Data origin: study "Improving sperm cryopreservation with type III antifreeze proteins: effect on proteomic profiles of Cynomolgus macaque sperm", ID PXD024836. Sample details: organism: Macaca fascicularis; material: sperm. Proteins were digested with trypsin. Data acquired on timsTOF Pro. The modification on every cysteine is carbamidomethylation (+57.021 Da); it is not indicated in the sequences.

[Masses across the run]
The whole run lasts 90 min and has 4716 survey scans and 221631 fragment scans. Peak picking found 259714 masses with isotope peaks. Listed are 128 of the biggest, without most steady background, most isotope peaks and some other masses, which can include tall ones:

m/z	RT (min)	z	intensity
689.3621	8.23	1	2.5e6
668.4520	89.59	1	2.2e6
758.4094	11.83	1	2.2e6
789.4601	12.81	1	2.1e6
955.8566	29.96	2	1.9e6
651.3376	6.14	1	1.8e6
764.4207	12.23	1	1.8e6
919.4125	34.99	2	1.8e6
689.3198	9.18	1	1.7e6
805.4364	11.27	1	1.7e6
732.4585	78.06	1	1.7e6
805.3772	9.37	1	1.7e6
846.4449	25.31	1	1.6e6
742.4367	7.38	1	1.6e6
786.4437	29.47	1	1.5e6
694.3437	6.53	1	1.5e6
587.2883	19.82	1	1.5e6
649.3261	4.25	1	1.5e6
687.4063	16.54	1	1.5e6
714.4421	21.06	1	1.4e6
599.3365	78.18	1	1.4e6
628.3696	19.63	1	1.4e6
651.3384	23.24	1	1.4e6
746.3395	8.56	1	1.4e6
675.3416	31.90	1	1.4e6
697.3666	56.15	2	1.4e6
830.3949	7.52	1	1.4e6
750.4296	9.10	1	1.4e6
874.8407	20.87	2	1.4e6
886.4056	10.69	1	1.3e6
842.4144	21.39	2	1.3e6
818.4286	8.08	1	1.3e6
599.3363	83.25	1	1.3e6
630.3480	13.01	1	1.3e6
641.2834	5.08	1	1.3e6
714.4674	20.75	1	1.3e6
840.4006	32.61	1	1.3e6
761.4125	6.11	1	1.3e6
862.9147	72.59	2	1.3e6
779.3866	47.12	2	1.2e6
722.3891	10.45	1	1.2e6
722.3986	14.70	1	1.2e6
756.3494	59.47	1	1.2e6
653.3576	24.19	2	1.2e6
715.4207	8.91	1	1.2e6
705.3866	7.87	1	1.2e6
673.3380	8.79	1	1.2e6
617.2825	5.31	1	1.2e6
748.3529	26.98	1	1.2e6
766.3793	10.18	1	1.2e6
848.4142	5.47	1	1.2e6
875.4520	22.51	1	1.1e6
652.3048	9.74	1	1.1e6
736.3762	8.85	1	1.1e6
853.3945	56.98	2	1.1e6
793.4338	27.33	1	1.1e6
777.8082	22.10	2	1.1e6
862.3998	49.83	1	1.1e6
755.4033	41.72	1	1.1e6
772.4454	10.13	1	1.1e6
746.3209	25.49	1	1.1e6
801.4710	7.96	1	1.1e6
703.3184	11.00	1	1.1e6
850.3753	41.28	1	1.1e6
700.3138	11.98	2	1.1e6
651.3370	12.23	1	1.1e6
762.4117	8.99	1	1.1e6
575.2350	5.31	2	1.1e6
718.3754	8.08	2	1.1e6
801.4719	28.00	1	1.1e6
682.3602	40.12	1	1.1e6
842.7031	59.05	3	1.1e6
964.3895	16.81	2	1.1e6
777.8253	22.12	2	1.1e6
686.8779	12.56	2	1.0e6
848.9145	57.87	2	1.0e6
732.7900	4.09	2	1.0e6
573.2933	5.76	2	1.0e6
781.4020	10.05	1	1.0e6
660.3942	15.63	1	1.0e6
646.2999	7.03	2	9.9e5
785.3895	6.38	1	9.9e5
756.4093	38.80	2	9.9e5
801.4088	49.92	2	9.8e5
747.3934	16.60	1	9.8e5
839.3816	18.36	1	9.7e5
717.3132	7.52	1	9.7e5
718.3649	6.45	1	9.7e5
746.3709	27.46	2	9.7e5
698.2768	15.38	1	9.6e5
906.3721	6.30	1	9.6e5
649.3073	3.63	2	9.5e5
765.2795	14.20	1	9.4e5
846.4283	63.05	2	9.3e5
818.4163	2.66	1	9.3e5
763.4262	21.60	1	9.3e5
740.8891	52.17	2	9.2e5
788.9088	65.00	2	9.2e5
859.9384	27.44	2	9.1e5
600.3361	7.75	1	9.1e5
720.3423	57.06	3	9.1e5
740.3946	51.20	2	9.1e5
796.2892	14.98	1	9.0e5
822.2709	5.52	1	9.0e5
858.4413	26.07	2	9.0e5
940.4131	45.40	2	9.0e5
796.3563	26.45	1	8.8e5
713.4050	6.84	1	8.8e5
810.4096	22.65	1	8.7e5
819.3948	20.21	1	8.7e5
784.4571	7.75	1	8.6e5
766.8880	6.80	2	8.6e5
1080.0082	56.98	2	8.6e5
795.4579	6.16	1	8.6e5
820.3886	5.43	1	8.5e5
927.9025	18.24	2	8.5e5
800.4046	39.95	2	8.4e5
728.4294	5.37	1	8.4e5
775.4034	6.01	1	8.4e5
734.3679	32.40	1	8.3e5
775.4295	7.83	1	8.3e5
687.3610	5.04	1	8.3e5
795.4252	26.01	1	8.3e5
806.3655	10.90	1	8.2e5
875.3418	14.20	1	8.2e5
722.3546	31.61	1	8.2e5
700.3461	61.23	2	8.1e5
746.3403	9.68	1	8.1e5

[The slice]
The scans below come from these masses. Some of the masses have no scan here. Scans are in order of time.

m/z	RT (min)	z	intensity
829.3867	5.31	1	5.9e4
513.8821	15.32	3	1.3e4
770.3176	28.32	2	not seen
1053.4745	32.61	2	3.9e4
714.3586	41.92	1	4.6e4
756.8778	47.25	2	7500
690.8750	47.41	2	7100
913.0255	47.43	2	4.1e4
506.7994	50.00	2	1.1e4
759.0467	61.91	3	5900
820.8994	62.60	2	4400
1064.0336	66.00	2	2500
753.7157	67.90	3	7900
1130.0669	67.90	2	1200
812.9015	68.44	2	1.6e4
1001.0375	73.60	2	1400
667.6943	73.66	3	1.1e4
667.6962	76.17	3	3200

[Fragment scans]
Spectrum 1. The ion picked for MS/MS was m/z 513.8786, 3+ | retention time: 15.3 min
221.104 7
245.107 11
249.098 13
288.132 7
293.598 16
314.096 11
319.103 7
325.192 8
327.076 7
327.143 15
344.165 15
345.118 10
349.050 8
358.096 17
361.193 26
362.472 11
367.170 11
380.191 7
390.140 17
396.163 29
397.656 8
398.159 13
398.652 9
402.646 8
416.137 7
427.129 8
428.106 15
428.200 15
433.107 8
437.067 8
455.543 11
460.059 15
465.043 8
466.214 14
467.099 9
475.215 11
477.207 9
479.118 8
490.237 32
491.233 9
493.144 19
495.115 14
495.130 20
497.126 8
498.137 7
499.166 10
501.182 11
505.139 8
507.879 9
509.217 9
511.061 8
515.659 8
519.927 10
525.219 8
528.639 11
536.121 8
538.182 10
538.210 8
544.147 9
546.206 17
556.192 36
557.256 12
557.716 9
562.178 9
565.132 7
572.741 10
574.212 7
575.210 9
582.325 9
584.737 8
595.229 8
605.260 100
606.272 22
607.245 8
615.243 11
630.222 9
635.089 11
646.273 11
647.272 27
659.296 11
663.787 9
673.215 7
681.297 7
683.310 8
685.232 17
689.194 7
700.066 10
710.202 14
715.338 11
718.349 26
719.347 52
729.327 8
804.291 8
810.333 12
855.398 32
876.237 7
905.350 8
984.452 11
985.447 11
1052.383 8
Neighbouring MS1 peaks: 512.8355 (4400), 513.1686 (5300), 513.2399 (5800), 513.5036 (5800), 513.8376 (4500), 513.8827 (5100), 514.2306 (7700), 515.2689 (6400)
Matches:
* (-17.03)-QHFCEHIDEWR (99%)
Marked peaks: y2 361.193 | y3 490.237 | y4 605.260 | y5 718.349 | y6 855.398 | y6 2+ 428.200 | y7 984.452 | y8 2+ 572.741 | y9 2+ 646.273 | b2 249.098 | b3 396.163 | b4 556.192 | b5 685.232 | y2-NH3 344.165 | b4-H2O 538.182 | b6-H2O 804.291 | b6-H2O 2+ 402.646 | a2 221.104 | prec-H2O 3+ 507.879 | internal EHI 380.191 | y7 iso1 985.447

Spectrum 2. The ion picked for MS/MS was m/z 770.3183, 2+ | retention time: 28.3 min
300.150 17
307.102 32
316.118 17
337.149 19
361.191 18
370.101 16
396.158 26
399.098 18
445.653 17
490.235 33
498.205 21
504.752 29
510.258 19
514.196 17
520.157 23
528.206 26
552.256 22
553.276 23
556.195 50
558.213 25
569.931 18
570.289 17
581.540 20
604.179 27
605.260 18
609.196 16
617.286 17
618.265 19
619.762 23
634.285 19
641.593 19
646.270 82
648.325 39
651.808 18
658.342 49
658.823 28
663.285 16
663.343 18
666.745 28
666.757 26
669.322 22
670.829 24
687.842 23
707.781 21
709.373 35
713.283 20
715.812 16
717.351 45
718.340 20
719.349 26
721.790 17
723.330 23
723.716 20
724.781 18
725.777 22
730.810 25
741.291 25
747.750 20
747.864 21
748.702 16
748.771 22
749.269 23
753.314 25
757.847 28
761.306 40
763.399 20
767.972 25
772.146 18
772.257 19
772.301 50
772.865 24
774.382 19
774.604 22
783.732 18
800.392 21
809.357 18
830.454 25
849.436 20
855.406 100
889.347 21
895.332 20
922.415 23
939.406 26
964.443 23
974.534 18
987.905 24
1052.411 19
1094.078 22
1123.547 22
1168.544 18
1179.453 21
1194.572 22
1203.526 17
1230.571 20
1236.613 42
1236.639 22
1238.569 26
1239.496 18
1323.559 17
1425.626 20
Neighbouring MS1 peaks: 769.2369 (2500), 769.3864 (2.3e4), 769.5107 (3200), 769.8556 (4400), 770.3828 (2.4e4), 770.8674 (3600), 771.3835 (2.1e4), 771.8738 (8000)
The same neutral mass as scan 1, at another charge, but 13 min later. The peaks in common include scan 1's b3, b4, y2, y3, y4, y5, y6 and y9 2+.
Matches:
* (-17.03)-QHFCEHIDEWR (90%)
Marked peaks: y2 361.191 | y3 490.235 | y4 605.260 | y5 718.340 | y6 855.406 | y9 2+ 646.270 | b3 396.158 | b4 556.195 | b9 1179.453 | prec-H2O 2+ 761.306

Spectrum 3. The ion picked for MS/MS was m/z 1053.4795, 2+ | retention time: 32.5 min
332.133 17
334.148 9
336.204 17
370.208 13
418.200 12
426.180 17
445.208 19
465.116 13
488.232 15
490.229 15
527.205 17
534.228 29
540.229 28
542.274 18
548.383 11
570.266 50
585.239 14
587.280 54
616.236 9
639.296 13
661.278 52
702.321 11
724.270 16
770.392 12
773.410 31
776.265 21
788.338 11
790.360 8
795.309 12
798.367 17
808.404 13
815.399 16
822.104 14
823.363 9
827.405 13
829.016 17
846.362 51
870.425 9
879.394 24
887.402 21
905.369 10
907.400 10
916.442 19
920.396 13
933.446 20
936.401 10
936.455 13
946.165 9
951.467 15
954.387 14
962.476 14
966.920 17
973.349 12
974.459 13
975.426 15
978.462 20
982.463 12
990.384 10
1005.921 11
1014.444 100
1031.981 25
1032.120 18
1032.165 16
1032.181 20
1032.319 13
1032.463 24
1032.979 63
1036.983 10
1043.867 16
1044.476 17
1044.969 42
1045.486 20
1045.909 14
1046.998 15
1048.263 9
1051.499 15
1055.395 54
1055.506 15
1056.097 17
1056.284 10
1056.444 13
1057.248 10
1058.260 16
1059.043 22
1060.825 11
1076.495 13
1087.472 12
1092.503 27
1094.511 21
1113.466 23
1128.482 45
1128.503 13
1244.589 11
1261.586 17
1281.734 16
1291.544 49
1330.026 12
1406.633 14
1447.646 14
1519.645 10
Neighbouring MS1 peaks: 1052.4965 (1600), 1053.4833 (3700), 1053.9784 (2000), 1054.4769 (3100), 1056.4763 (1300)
Matches:
* GVCK(+43.01)VDLYNPAGQQDQDR (40%)
Marked peaks: y3 418.200 | y5 661.278 | y7 846.362 | y9 1014.444 | y10 1128.503 | y11 1291.544 | y13 1519.645 | y16 2+ 975.426 | b4 488.232 | b5 587.280 | b6 702.321 | b7 815.399 | b8 978.462 | b9 1092.503 | y16-NH3 2+ 966.920 | b5-NH3 570.266 | b7-NH3 798.367 | prec-H2O 2+ 1044.476 | prec-NH3 2+ 1044.969

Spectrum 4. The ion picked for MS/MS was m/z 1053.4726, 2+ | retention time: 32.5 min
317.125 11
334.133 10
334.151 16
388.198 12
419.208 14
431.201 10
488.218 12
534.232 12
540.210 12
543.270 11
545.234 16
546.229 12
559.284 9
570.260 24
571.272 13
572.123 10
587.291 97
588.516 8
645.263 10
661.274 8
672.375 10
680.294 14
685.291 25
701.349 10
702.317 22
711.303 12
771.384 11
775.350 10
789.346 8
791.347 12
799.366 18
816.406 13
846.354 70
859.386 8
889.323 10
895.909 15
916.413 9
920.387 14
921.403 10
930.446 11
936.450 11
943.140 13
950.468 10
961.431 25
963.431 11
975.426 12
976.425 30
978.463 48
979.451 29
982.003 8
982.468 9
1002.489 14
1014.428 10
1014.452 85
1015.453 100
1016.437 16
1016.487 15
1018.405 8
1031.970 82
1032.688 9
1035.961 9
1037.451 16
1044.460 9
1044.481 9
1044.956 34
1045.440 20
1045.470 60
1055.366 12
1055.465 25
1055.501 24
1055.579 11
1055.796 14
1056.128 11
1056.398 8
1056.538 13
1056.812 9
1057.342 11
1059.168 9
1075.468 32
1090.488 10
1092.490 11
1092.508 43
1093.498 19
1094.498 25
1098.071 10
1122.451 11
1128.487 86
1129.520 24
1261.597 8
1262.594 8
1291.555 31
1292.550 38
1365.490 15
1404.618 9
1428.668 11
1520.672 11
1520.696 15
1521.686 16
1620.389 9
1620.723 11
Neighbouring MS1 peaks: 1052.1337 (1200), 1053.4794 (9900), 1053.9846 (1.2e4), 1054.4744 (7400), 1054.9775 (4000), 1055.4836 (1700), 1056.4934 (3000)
Matches:
* GVCK(+43.01)VDLYNPAGQQDQDR (90%)
Marked peaks: y6 789.346 | y9 1014.452 | y10 1128.487 | y11 1291.555 | y16 2+ 975.426 | b3 317.125 | b5 587.291 | b6 702.317 | b8 978.463 | b9 1092.508 | b5-NH3 570.260 | b6-NH3 685.291 | b8-NH3 961.431 | b9-NH3 1075.468 | a8 950.468 | prec-H2O 2+ 1044.481 | prec-NH3 2+ 1044.956 | internal VCK(+43.01) 431.201 | internal CK(+43.01)VD 546.229 | y9 iso1 1015.453 | y11 iso1 1292.550

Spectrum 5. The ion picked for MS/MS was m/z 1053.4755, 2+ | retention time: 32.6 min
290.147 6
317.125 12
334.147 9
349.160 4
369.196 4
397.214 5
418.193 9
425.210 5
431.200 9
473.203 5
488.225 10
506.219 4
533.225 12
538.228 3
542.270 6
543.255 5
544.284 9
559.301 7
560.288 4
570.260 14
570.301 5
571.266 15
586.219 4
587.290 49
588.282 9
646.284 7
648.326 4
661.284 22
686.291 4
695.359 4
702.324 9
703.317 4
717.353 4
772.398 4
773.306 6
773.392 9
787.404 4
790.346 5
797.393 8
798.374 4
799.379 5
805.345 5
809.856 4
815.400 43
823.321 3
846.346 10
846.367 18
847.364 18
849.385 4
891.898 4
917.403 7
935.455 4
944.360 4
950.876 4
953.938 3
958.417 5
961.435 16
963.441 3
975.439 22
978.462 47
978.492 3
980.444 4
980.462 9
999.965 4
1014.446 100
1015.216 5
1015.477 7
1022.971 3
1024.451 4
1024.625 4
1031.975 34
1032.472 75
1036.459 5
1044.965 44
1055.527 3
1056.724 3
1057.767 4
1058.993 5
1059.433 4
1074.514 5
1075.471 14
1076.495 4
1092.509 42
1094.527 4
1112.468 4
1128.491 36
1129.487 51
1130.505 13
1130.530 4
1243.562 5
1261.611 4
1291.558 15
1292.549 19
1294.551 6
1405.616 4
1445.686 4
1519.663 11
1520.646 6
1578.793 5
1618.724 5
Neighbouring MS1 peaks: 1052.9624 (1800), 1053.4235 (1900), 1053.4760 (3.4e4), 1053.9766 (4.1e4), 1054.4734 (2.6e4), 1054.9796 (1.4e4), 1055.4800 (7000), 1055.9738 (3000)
The same precursor as scan 4 and at about the same time. Shared peaks include that scan's b5, b6, b8, b9, y9, y10, y11 and y16 2+.
Matches:
* GVCK(+43.01)VDLYNPAGQQDQDR (90%)
Marked peaks: y2 290.147 | y3 418.193 | y4 533.225 | y5 661.284 | y7 846.367 | y8 917.403 | y9 1014.446 | y10 1128.491 | y11 1291.558 | y11 2+ 646.284 | y13 1519.663 | y14 1618.724 | y14 2+ 809.856 | y16 2+ 975.439 | b3 317.125 | b4 488.225 | b5 587.290 | b6 702.324 | b7 815.400 | b8 978.462 | b9 1092.509 | b13 1445.686 | b5-NH3 570.260 | b7-H2O 797.393 | b7-NH3 798.374 | b8-NH3 961.435 | b9-H2O 1074.514 | b9-NH3 1075.471 | b11-NH3 1243.562 | a5 559.301 | a7 787.404 | prec-NH3 2+ 1044.965 | internal VCK(+43.01) 431.200 | internal DLYN 506.219 | y7 iso1 847.364

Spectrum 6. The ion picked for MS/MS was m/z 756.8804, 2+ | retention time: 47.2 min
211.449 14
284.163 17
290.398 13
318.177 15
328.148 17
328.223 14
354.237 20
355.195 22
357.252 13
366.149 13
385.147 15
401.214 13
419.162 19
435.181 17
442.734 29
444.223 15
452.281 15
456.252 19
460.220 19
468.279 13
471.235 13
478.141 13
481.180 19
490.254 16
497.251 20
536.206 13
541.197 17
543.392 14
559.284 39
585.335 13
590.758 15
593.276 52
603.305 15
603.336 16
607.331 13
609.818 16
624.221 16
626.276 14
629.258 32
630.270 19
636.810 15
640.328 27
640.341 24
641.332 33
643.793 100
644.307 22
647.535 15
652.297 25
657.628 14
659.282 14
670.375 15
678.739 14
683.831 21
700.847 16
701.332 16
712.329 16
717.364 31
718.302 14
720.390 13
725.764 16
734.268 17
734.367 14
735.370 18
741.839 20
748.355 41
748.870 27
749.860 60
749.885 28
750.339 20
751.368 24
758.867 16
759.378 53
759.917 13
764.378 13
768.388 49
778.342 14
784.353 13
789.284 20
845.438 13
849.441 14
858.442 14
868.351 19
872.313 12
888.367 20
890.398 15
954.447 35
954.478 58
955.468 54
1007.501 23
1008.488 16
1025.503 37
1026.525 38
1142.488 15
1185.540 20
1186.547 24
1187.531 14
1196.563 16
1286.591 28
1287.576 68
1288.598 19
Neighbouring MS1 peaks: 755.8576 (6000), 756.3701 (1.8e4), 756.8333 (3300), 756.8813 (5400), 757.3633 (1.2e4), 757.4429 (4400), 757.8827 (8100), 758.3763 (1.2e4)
Matches:
* LITCAWQNEIHK (99%)
Marked peaks: y5 640.341 | y6 768.388 | y7 954.478 | y8 1025.503 | y9 1185.540 | y9 2+ 593.276 | y10 1286.591 | y10 2+ 643.793 | b3 328.223 | b5 559.284 | b11 2+ 683.831 | y6-NH3 751.368 | y8-H2O 1007.501 | y8-NH3 1008.488 | y9 iso1 1186.547

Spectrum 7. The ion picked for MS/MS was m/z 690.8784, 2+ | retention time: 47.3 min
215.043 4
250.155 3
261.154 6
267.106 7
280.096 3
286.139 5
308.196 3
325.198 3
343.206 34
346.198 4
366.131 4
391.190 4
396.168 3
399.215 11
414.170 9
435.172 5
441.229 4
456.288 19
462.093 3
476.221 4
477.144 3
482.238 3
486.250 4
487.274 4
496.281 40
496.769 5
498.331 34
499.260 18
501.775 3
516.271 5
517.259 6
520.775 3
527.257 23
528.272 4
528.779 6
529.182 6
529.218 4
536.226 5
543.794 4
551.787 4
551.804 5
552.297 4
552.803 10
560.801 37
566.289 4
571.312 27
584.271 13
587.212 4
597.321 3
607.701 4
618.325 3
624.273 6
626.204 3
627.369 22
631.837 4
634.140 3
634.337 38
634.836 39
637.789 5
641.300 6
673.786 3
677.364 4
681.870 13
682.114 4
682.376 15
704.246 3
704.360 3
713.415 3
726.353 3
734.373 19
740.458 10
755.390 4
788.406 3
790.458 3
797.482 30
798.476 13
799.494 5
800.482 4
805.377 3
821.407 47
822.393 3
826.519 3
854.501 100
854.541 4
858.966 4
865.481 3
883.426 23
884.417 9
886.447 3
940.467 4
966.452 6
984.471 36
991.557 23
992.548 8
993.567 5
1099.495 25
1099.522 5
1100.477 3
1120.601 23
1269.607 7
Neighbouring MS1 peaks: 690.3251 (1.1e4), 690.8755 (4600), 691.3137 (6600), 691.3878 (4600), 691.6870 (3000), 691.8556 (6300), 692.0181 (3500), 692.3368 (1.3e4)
Matches:
* IFEHGGLEPLIR (99%)
Marked peaks: y4 498.331 | y5 627.369 | y6 740.458 | y7 797.482 | y8 854.501 | y9 991.557 | y9 2+ 496.281 | y10 1120.601 | y10 2+ 560.801 | y11 2+ 634.337 | b2 261.154 | b4 527.257 | b5 584.271 | b6 641.300 | b8 883.426 | y9-H2O 2+ 487.274 | y10-H2O 2+ 551.804 | y10-NH3 2+ 552.297 | a4 499.260 | prec-H2O 2+ 681.870 | internal EH 267.106 | internal FEH 414.170 | y11 2+ iso1 634.836 | prec-H2O 2+ iso1 682.376

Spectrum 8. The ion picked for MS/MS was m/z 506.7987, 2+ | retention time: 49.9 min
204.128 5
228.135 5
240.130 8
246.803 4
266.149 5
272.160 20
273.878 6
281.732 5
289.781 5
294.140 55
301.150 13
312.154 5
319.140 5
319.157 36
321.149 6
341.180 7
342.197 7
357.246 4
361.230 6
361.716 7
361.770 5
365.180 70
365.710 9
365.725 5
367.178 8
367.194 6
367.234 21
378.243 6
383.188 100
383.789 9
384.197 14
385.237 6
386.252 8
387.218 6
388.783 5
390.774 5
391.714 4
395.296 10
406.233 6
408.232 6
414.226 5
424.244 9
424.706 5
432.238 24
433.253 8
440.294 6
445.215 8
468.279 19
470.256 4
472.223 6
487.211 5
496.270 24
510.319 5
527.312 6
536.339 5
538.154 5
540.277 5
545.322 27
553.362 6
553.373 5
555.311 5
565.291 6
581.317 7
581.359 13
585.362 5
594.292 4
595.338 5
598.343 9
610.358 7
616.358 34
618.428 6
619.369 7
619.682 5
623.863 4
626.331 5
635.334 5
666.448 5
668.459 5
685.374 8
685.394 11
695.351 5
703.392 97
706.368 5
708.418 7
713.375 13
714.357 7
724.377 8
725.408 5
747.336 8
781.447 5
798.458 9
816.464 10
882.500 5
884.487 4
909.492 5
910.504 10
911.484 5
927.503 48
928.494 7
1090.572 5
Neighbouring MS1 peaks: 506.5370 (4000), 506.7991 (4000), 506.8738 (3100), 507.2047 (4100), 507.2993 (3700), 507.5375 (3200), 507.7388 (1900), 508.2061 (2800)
Matches:
* LTLS(-18.01)ALIDGK (75%)
* LT(-18.01)LSALLDGK (15%)
Marked peaks, taking the likeliest candidate: y2 204.128 | y3 319.157 | y4 432.238 | y5 545.322 | y6 616.358 | y7 685.394 | y8 798.458 | b5 468.279 | b6 581.359 | y3-H2O 301.150 | y4-H2O 414.226 | y5-H2O 527.312 | y6-H2O 598.343 | y8-NH3 781.447 | y9-NH3 882.500 | a6 553.362

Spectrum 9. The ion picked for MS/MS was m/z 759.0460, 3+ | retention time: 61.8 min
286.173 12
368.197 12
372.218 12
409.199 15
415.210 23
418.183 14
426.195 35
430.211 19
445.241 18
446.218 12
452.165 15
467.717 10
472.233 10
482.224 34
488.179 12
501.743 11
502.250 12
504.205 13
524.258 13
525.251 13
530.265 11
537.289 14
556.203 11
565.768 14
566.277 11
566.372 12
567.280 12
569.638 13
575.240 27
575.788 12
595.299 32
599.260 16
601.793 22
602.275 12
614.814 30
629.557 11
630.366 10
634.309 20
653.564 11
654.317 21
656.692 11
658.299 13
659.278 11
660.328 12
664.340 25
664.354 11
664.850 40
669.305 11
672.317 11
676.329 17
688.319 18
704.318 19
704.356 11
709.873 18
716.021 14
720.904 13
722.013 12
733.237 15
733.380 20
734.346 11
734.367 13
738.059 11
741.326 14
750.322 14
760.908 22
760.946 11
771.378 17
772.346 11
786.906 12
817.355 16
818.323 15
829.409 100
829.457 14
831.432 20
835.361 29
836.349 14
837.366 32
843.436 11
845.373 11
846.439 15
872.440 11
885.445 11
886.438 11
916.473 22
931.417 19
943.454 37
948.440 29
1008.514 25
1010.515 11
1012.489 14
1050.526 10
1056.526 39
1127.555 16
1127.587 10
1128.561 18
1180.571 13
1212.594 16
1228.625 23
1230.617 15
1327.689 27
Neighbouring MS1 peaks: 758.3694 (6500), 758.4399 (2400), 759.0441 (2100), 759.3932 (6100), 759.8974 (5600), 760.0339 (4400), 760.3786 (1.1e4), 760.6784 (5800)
Matches:
* LM(+15.99)NESLMLVTALNPHIGYDK (60%)
* LMNESLM(+15.99)LVTALNPHIGYDK (35%)
Marked peaks, taking the likeliest candidate: y4 482.224 | y5 595.299 | y7 829.409 | y7 2+ 415.210 | y8 943.454 | y8 2+ 472.233 | y10 1127.587 | y11 1228.625 | y11 2+ 614.814 | y12 1327.689 | y12 2+ 664.354 | y13 2+ 720.904 | b4 504.205 | b6 704.318 | b7 835.361 | b8 948.440 | b7-H2O 817.355 | b7-NH3 818.323 | b8-NH3 931.417 | b19-NH3 2+ 1056.526 | a6 676.329 | internal TAL 286.173 | internal SLML 445.241

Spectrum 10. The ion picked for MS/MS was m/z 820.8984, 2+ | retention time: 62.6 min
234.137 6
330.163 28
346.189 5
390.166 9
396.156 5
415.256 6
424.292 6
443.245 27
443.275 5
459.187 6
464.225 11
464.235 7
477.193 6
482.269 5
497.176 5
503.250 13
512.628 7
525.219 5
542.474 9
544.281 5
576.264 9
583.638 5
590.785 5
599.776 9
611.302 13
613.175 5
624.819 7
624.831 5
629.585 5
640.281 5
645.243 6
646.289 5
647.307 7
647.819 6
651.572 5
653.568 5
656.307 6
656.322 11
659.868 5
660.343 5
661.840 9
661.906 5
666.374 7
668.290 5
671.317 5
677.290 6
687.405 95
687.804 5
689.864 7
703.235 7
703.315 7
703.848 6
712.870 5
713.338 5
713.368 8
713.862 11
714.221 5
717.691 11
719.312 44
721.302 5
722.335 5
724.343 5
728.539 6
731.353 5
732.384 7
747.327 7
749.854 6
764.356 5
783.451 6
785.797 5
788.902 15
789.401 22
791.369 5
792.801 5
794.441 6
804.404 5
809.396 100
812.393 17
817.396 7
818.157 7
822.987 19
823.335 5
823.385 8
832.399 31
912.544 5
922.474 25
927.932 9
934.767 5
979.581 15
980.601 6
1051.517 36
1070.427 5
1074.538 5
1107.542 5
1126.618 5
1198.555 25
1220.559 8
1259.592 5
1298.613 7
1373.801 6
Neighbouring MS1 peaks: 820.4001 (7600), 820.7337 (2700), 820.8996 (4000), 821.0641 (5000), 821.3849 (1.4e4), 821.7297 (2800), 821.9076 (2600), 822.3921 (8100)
Matches:
* TDILM(+15.99)ELPTFTESK (99%)
Marked peaks: y4 464.235 | y5 611.302 | y7 809.396 | y8 922.474 | y9 1051.517 | y10 1198.555 | y10 2+ 599.776 | y11 2+ 656.322 | y12 2+ 712.870 | b3 330.163 | b4 443.245 | b6 719.312 | b7 832.399 | y10-H2O 2+ 590.785 | y11-H2O 2+ 647.307 | y11-NH3 2+ 647.819 | y12-H2O 2+ 703.848 | a7 804.404 | prec-CH4SO 2+ 788.902 | prec-NH3 2+ 812.393 | internal LM(+15.99)E 390.166 | internal ILM(+15.99)E 503.250 | internal PTFTE 576.264 | y12 2+ iso1 713.368 | prec-CH4SO 2+ iso1 789.401

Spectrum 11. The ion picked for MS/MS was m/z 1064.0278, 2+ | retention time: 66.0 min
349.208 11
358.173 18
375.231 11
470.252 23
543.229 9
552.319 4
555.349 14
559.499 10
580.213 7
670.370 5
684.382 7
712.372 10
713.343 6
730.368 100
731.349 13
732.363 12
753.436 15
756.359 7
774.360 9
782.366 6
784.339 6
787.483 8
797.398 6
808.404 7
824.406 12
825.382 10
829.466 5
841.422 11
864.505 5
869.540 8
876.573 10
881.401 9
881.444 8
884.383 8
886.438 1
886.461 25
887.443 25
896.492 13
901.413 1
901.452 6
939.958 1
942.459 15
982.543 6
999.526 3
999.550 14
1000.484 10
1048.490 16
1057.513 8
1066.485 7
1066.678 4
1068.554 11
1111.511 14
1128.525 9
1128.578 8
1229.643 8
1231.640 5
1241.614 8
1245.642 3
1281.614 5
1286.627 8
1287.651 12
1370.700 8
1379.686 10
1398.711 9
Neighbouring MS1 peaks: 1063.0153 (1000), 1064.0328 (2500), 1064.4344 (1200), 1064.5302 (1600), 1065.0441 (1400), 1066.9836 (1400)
Matches:
* NLELLEEGTELGVPEESLR (90%)
Marked peaks: y3 375.231 | y6 730.368 | y8 886.461 | y9 999.550 | y10 1128.578 | y11 1229.643 | y12 1286.627 | b4 470.252 | b7 841.422 | b10 1128.525 | b11 1241.614 | y6-H2O 712.372 | y6-NH3 713.343 | b7-NH3 824.406 | b8-NH3 881.401 | b10-NH3 1111.511 | b12-NH3 1281.614 | b13-H2O 1379.686

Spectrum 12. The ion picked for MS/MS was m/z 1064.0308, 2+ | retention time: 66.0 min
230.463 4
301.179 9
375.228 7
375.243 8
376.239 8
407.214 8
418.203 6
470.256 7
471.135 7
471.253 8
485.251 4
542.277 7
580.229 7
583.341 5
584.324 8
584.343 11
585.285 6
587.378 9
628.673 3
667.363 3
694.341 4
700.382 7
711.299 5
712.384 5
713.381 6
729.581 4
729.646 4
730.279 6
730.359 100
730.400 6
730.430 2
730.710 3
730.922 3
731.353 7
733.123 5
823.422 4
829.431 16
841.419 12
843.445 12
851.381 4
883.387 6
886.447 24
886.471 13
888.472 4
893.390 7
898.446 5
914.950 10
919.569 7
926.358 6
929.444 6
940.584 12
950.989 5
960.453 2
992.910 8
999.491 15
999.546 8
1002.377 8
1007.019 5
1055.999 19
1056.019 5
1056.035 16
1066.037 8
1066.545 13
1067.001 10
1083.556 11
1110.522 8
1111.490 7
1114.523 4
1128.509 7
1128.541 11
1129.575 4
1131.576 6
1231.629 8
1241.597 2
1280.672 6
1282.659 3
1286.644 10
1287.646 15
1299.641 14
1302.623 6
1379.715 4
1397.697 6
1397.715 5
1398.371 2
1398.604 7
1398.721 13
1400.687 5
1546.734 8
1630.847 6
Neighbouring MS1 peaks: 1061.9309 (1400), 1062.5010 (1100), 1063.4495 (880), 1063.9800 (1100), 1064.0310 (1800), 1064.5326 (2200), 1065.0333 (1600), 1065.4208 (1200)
Same precursor as scan 11 and at about the same time. Shared peaks include scan 11's b7, b10, b11, y3, y6, y8, y9 and y12.
Matches:
* NLELLEEGTELGVPEESLR (99%)
Marked peaks: y3 375.228 | y6 730.359 | y7 829.431 | y8 886.471 | y9 999.546 | y12 1286.644 | y18 2+ 1007.019 | b4 470.256 | b5 583.341 | b6 712.384 | b7 841.419 | b8 898.446 | b9 999.491 | b10 1128.541 | b11 1241.597 | b13 1397.715 | y13-H2O 1397.697 | b7-H2O 823.422 | b10-H2O 1110.522 | b10-NH3 1111.490 | b13-H2O 1379.715 | y12 iso1 1287.646

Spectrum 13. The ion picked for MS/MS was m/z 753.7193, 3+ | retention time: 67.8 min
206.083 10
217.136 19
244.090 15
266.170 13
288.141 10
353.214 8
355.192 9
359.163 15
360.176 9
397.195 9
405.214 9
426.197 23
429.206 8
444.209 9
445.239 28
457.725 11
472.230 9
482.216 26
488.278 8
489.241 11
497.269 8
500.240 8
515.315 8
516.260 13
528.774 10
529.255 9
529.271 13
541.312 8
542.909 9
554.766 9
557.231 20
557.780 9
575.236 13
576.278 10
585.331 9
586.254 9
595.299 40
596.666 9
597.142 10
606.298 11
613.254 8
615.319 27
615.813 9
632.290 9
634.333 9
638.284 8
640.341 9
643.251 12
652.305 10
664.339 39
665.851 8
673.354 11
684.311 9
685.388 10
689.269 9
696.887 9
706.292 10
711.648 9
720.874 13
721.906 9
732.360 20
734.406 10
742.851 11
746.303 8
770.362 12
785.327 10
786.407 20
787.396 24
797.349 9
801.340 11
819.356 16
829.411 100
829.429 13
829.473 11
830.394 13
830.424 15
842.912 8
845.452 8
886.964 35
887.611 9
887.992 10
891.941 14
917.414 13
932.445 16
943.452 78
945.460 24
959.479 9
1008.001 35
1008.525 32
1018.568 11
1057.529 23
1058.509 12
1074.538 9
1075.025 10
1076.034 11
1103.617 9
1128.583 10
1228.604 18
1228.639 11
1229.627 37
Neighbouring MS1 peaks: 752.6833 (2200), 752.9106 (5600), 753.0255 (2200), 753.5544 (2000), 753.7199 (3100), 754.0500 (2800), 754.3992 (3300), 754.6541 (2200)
Matches:
* LMNESLMLVTALNPHIGYDK (99%)
Marked peaks: y4 482.216 | y5 595.299 | y6 732.360 | y7 829.429 | y8 943.452 | y8 2+ 472.230 | y9 2+ 528.774 | y11 1228.639 | y12 2+ 664.339 | y13 2+ 720.874 | y14 2+ 786.407 | y18 2+ 1008.001 | b5 575.236 | b7 819.356 | b8 932.445 | y11-NH3 2+ 606.298 | b5-H2O 557.231 | b7-H2O 801.340 | a2 217.136 | internal SLML 445.239

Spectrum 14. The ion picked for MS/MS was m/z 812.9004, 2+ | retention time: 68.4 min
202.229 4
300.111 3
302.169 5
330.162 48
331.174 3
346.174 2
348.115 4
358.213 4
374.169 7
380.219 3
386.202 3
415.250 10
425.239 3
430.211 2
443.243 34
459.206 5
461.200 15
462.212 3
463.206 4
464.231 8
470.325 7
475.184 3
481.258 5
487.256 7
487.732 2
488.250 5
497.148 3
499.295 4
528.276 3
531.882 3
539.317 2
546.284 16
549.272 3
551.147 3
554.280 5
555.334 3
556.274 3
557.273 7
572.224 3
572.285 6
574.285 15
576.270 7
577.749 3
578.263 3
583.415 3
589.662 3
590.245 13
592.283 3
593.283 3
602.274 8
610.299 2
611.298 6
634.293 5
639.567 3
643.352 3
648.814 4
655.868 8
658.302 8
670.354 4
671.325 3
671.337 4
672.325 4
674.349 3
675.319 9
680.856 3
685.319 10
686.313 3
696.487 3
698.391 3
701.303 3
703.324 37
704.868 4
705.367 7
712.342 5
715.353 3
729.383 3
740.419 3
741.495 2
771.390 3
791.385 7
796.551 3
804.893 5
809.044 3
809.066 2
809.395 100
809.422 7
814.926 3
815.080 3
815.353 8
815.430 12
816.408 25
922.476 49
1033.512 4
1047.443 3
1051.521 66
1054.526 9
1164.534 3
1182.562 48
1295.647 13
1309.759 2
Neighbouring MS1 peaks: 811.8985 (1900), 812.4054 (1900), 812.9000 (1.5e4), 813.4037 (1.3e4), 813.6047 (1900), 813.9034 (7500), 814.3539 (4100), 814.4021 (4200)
Compared with scan 10, this peptide measures about 16.00 Da lighter. The peaks in common include scan 10's b3, b4, y4, y5, y7, y8 and y9. Shifted by that mass, divided by the ion's charge: scan 10's b6 to 703.324, b7 to 816.408, y10 to 1182.562, y12 2+ to 704.868.
Matches:
* TDILMELPTFTESK (99%)
Marked peaks: y4 464.231 | y5 611.298 | y6 712.342 | y7 809.395 | y8 922.476 | y9 1051.521 | y10 1182.562 | y11 1295.647 | y12 2+ 704.868 | b3 330.162 | b4 443.243 | b5 574.285 | b6 703.324 | b7 816.408 | y5-H2O 593.283 | y7-H2O 791.385 | y9-H2O 1033.512 | y10-H2O 1164.534 | b4-H2O 425.239 | b5-H2O 556.274 | b6-H2O 685.319 | a3 302.169 | a4 415.250 | internal PTF 346.174 | internal ILM 358.213 | internal LME 374.169 | internal ILME 487.256 | y12 2+ iso1 705.367

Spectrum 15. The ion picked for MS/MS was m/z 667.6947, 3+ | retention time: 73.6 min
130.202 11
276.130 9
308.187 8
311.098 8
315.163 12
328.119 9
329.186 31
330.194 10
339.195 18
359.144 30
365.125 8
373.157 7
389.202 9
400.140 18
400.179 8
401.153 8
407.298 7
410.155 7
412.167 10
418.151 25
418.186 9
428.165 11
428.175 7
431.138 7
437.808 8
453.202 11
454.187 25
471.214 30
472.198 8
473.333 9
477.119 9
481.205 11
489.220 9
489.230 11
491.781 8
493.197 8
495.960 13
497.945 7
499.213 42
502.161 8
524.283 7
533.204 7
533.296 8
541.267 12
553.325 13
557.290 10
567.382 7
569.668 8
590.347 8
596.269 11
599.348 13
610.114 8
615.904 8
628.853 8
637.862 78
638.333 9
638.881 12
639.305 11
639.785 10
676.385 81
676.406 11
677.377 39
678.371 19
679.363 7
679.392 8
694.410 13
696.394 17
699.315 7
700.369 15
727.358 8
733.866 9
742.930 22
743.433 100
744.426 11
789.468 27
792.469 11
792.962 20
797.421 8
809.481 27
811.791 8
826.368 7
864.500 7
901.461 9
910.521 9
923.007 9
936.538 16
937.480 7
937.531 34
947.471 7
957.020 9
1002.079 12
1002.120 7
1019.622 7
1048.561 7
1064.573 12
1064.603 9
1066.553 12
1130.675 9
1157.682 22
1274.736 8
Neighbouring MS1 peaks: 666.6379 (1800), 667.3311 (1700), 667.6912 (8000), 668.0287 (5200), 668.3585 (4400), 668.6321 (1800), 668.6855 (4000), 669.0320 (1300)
Matches:
* ASDGSVPLPLQFLPLHPGR (99%)
Marked peaks: y3 329.186 | y6 676.385 | y7 789.468 | y8 936.538 | y9 1064.603 | y11 1274.736 | y11 2+ 637.862 | y12 2+ 694.410 | y13 2+ 742.930 | y14 2+ 792.469 | y16 2+ 864.500 | b5 418.151 | b8 727.358 | b10 937.480 | y9-NH3 2+ 524.283 | y18-NH3 2+ 957.020 | b5-H2O 400.140 | b6-H2O 499.213 | b7-H2O 596.269 | internal PLQFL 599.348

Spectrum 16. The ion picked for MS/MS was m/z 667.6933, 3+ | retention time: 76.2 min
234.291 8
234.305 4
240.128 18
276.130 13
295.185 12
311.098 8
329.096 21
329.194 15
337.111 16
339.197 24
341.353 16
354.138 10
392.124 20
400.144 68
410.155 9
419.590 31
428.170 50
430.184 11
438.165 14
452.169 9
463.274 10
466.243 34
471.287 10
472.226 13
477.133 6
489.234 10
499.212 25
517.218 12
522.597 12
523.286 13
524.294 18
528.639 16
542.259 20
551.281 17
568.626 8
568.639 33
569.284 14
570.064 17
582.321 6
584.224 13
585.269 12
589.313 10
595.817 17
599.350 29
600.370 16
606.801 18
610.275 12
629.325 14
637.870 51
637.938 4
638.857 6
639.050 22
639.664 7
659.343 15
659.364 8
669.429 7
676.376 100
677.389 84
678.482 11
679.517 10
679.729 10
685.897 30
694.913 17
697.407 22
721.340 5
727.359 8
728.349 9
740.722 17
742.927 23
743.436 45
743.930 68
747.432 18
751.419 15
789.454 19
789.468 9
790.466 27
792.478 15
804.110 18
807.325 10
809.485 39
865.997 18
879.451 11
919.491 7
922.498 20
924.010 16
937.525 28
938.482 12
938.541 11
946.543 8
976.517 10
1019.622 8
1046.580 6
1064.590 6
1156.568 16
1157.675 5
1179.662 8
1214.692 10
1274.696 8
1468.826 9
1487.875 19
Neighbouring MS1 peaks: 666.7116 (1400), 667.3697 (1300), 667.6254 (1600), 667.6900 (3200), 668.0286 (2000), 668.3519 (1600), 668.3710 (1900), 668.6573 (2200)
Same precursor as scan 15, but 3 min later. Shared peaks include scan 15's b8, y3, y6, y7, y9, y11 2+, y13 2+ and y14 2+.
Matches:
* ASDGSVPLPLQFLPLHPGR (90%)
Marked peaks: y3 329.194 | y4 466.243 | y6 676.376 | y7 789.468 | y9 1064.590 | y11 2+ 637.870 | y13 2+ 742.927 | y14 2+ 792.478 | b6 517.218 | b8 727.359 | y6-NH3 659.364 | y9-NH3 2+ 524.294 | y12-NH3 2+ 685.897 | b5-H2O 400.144 | b6-H2O 499.212 | b10-H2O 919.491 | internal PLQ 339.197 | internal PLQFL 599.350

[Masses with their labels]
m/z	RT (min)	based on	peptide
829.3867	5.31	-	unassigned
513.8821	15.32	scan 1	(-17.03)-QHFCEHIDEWR
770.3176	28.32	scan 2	(-17.03)-QHFCEHIDEWR
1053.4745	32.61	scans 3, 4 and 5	GVCK(+43.01)VDLYNPAGQQDQDR
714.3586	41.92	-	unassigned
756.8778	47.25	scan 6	LITCAWQNEIHK
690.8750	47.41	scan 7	IFEHGGLEPLIR
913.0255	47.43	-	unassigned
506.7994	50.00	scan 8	LTLS(-18.01)ALIDGK (site uncertain)
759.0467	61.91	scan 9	LM(+15.99)NESLMLVTALNPHIGYDK (site uncertain)
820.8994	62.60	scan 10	TDILM(+15.99)ELPTFTESK
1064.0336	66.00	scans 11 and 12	NLELLEEGTELGVPEESLR
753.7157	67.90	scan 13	LMNESLMLVTALNPHIGYDK
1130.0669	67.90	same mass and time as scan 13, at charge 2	LMNESLMLVTALNPHIGYDK
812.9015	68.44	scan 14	TDILMELPTFTESK
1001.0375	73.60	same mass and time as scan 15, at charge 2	ASDGSVPLPLQFLPLHPGR
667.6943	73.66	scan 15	ASDGSVPLPLQFLPLHPGR
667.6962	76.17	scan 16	ASDGSVPLPLQFLPLHPGR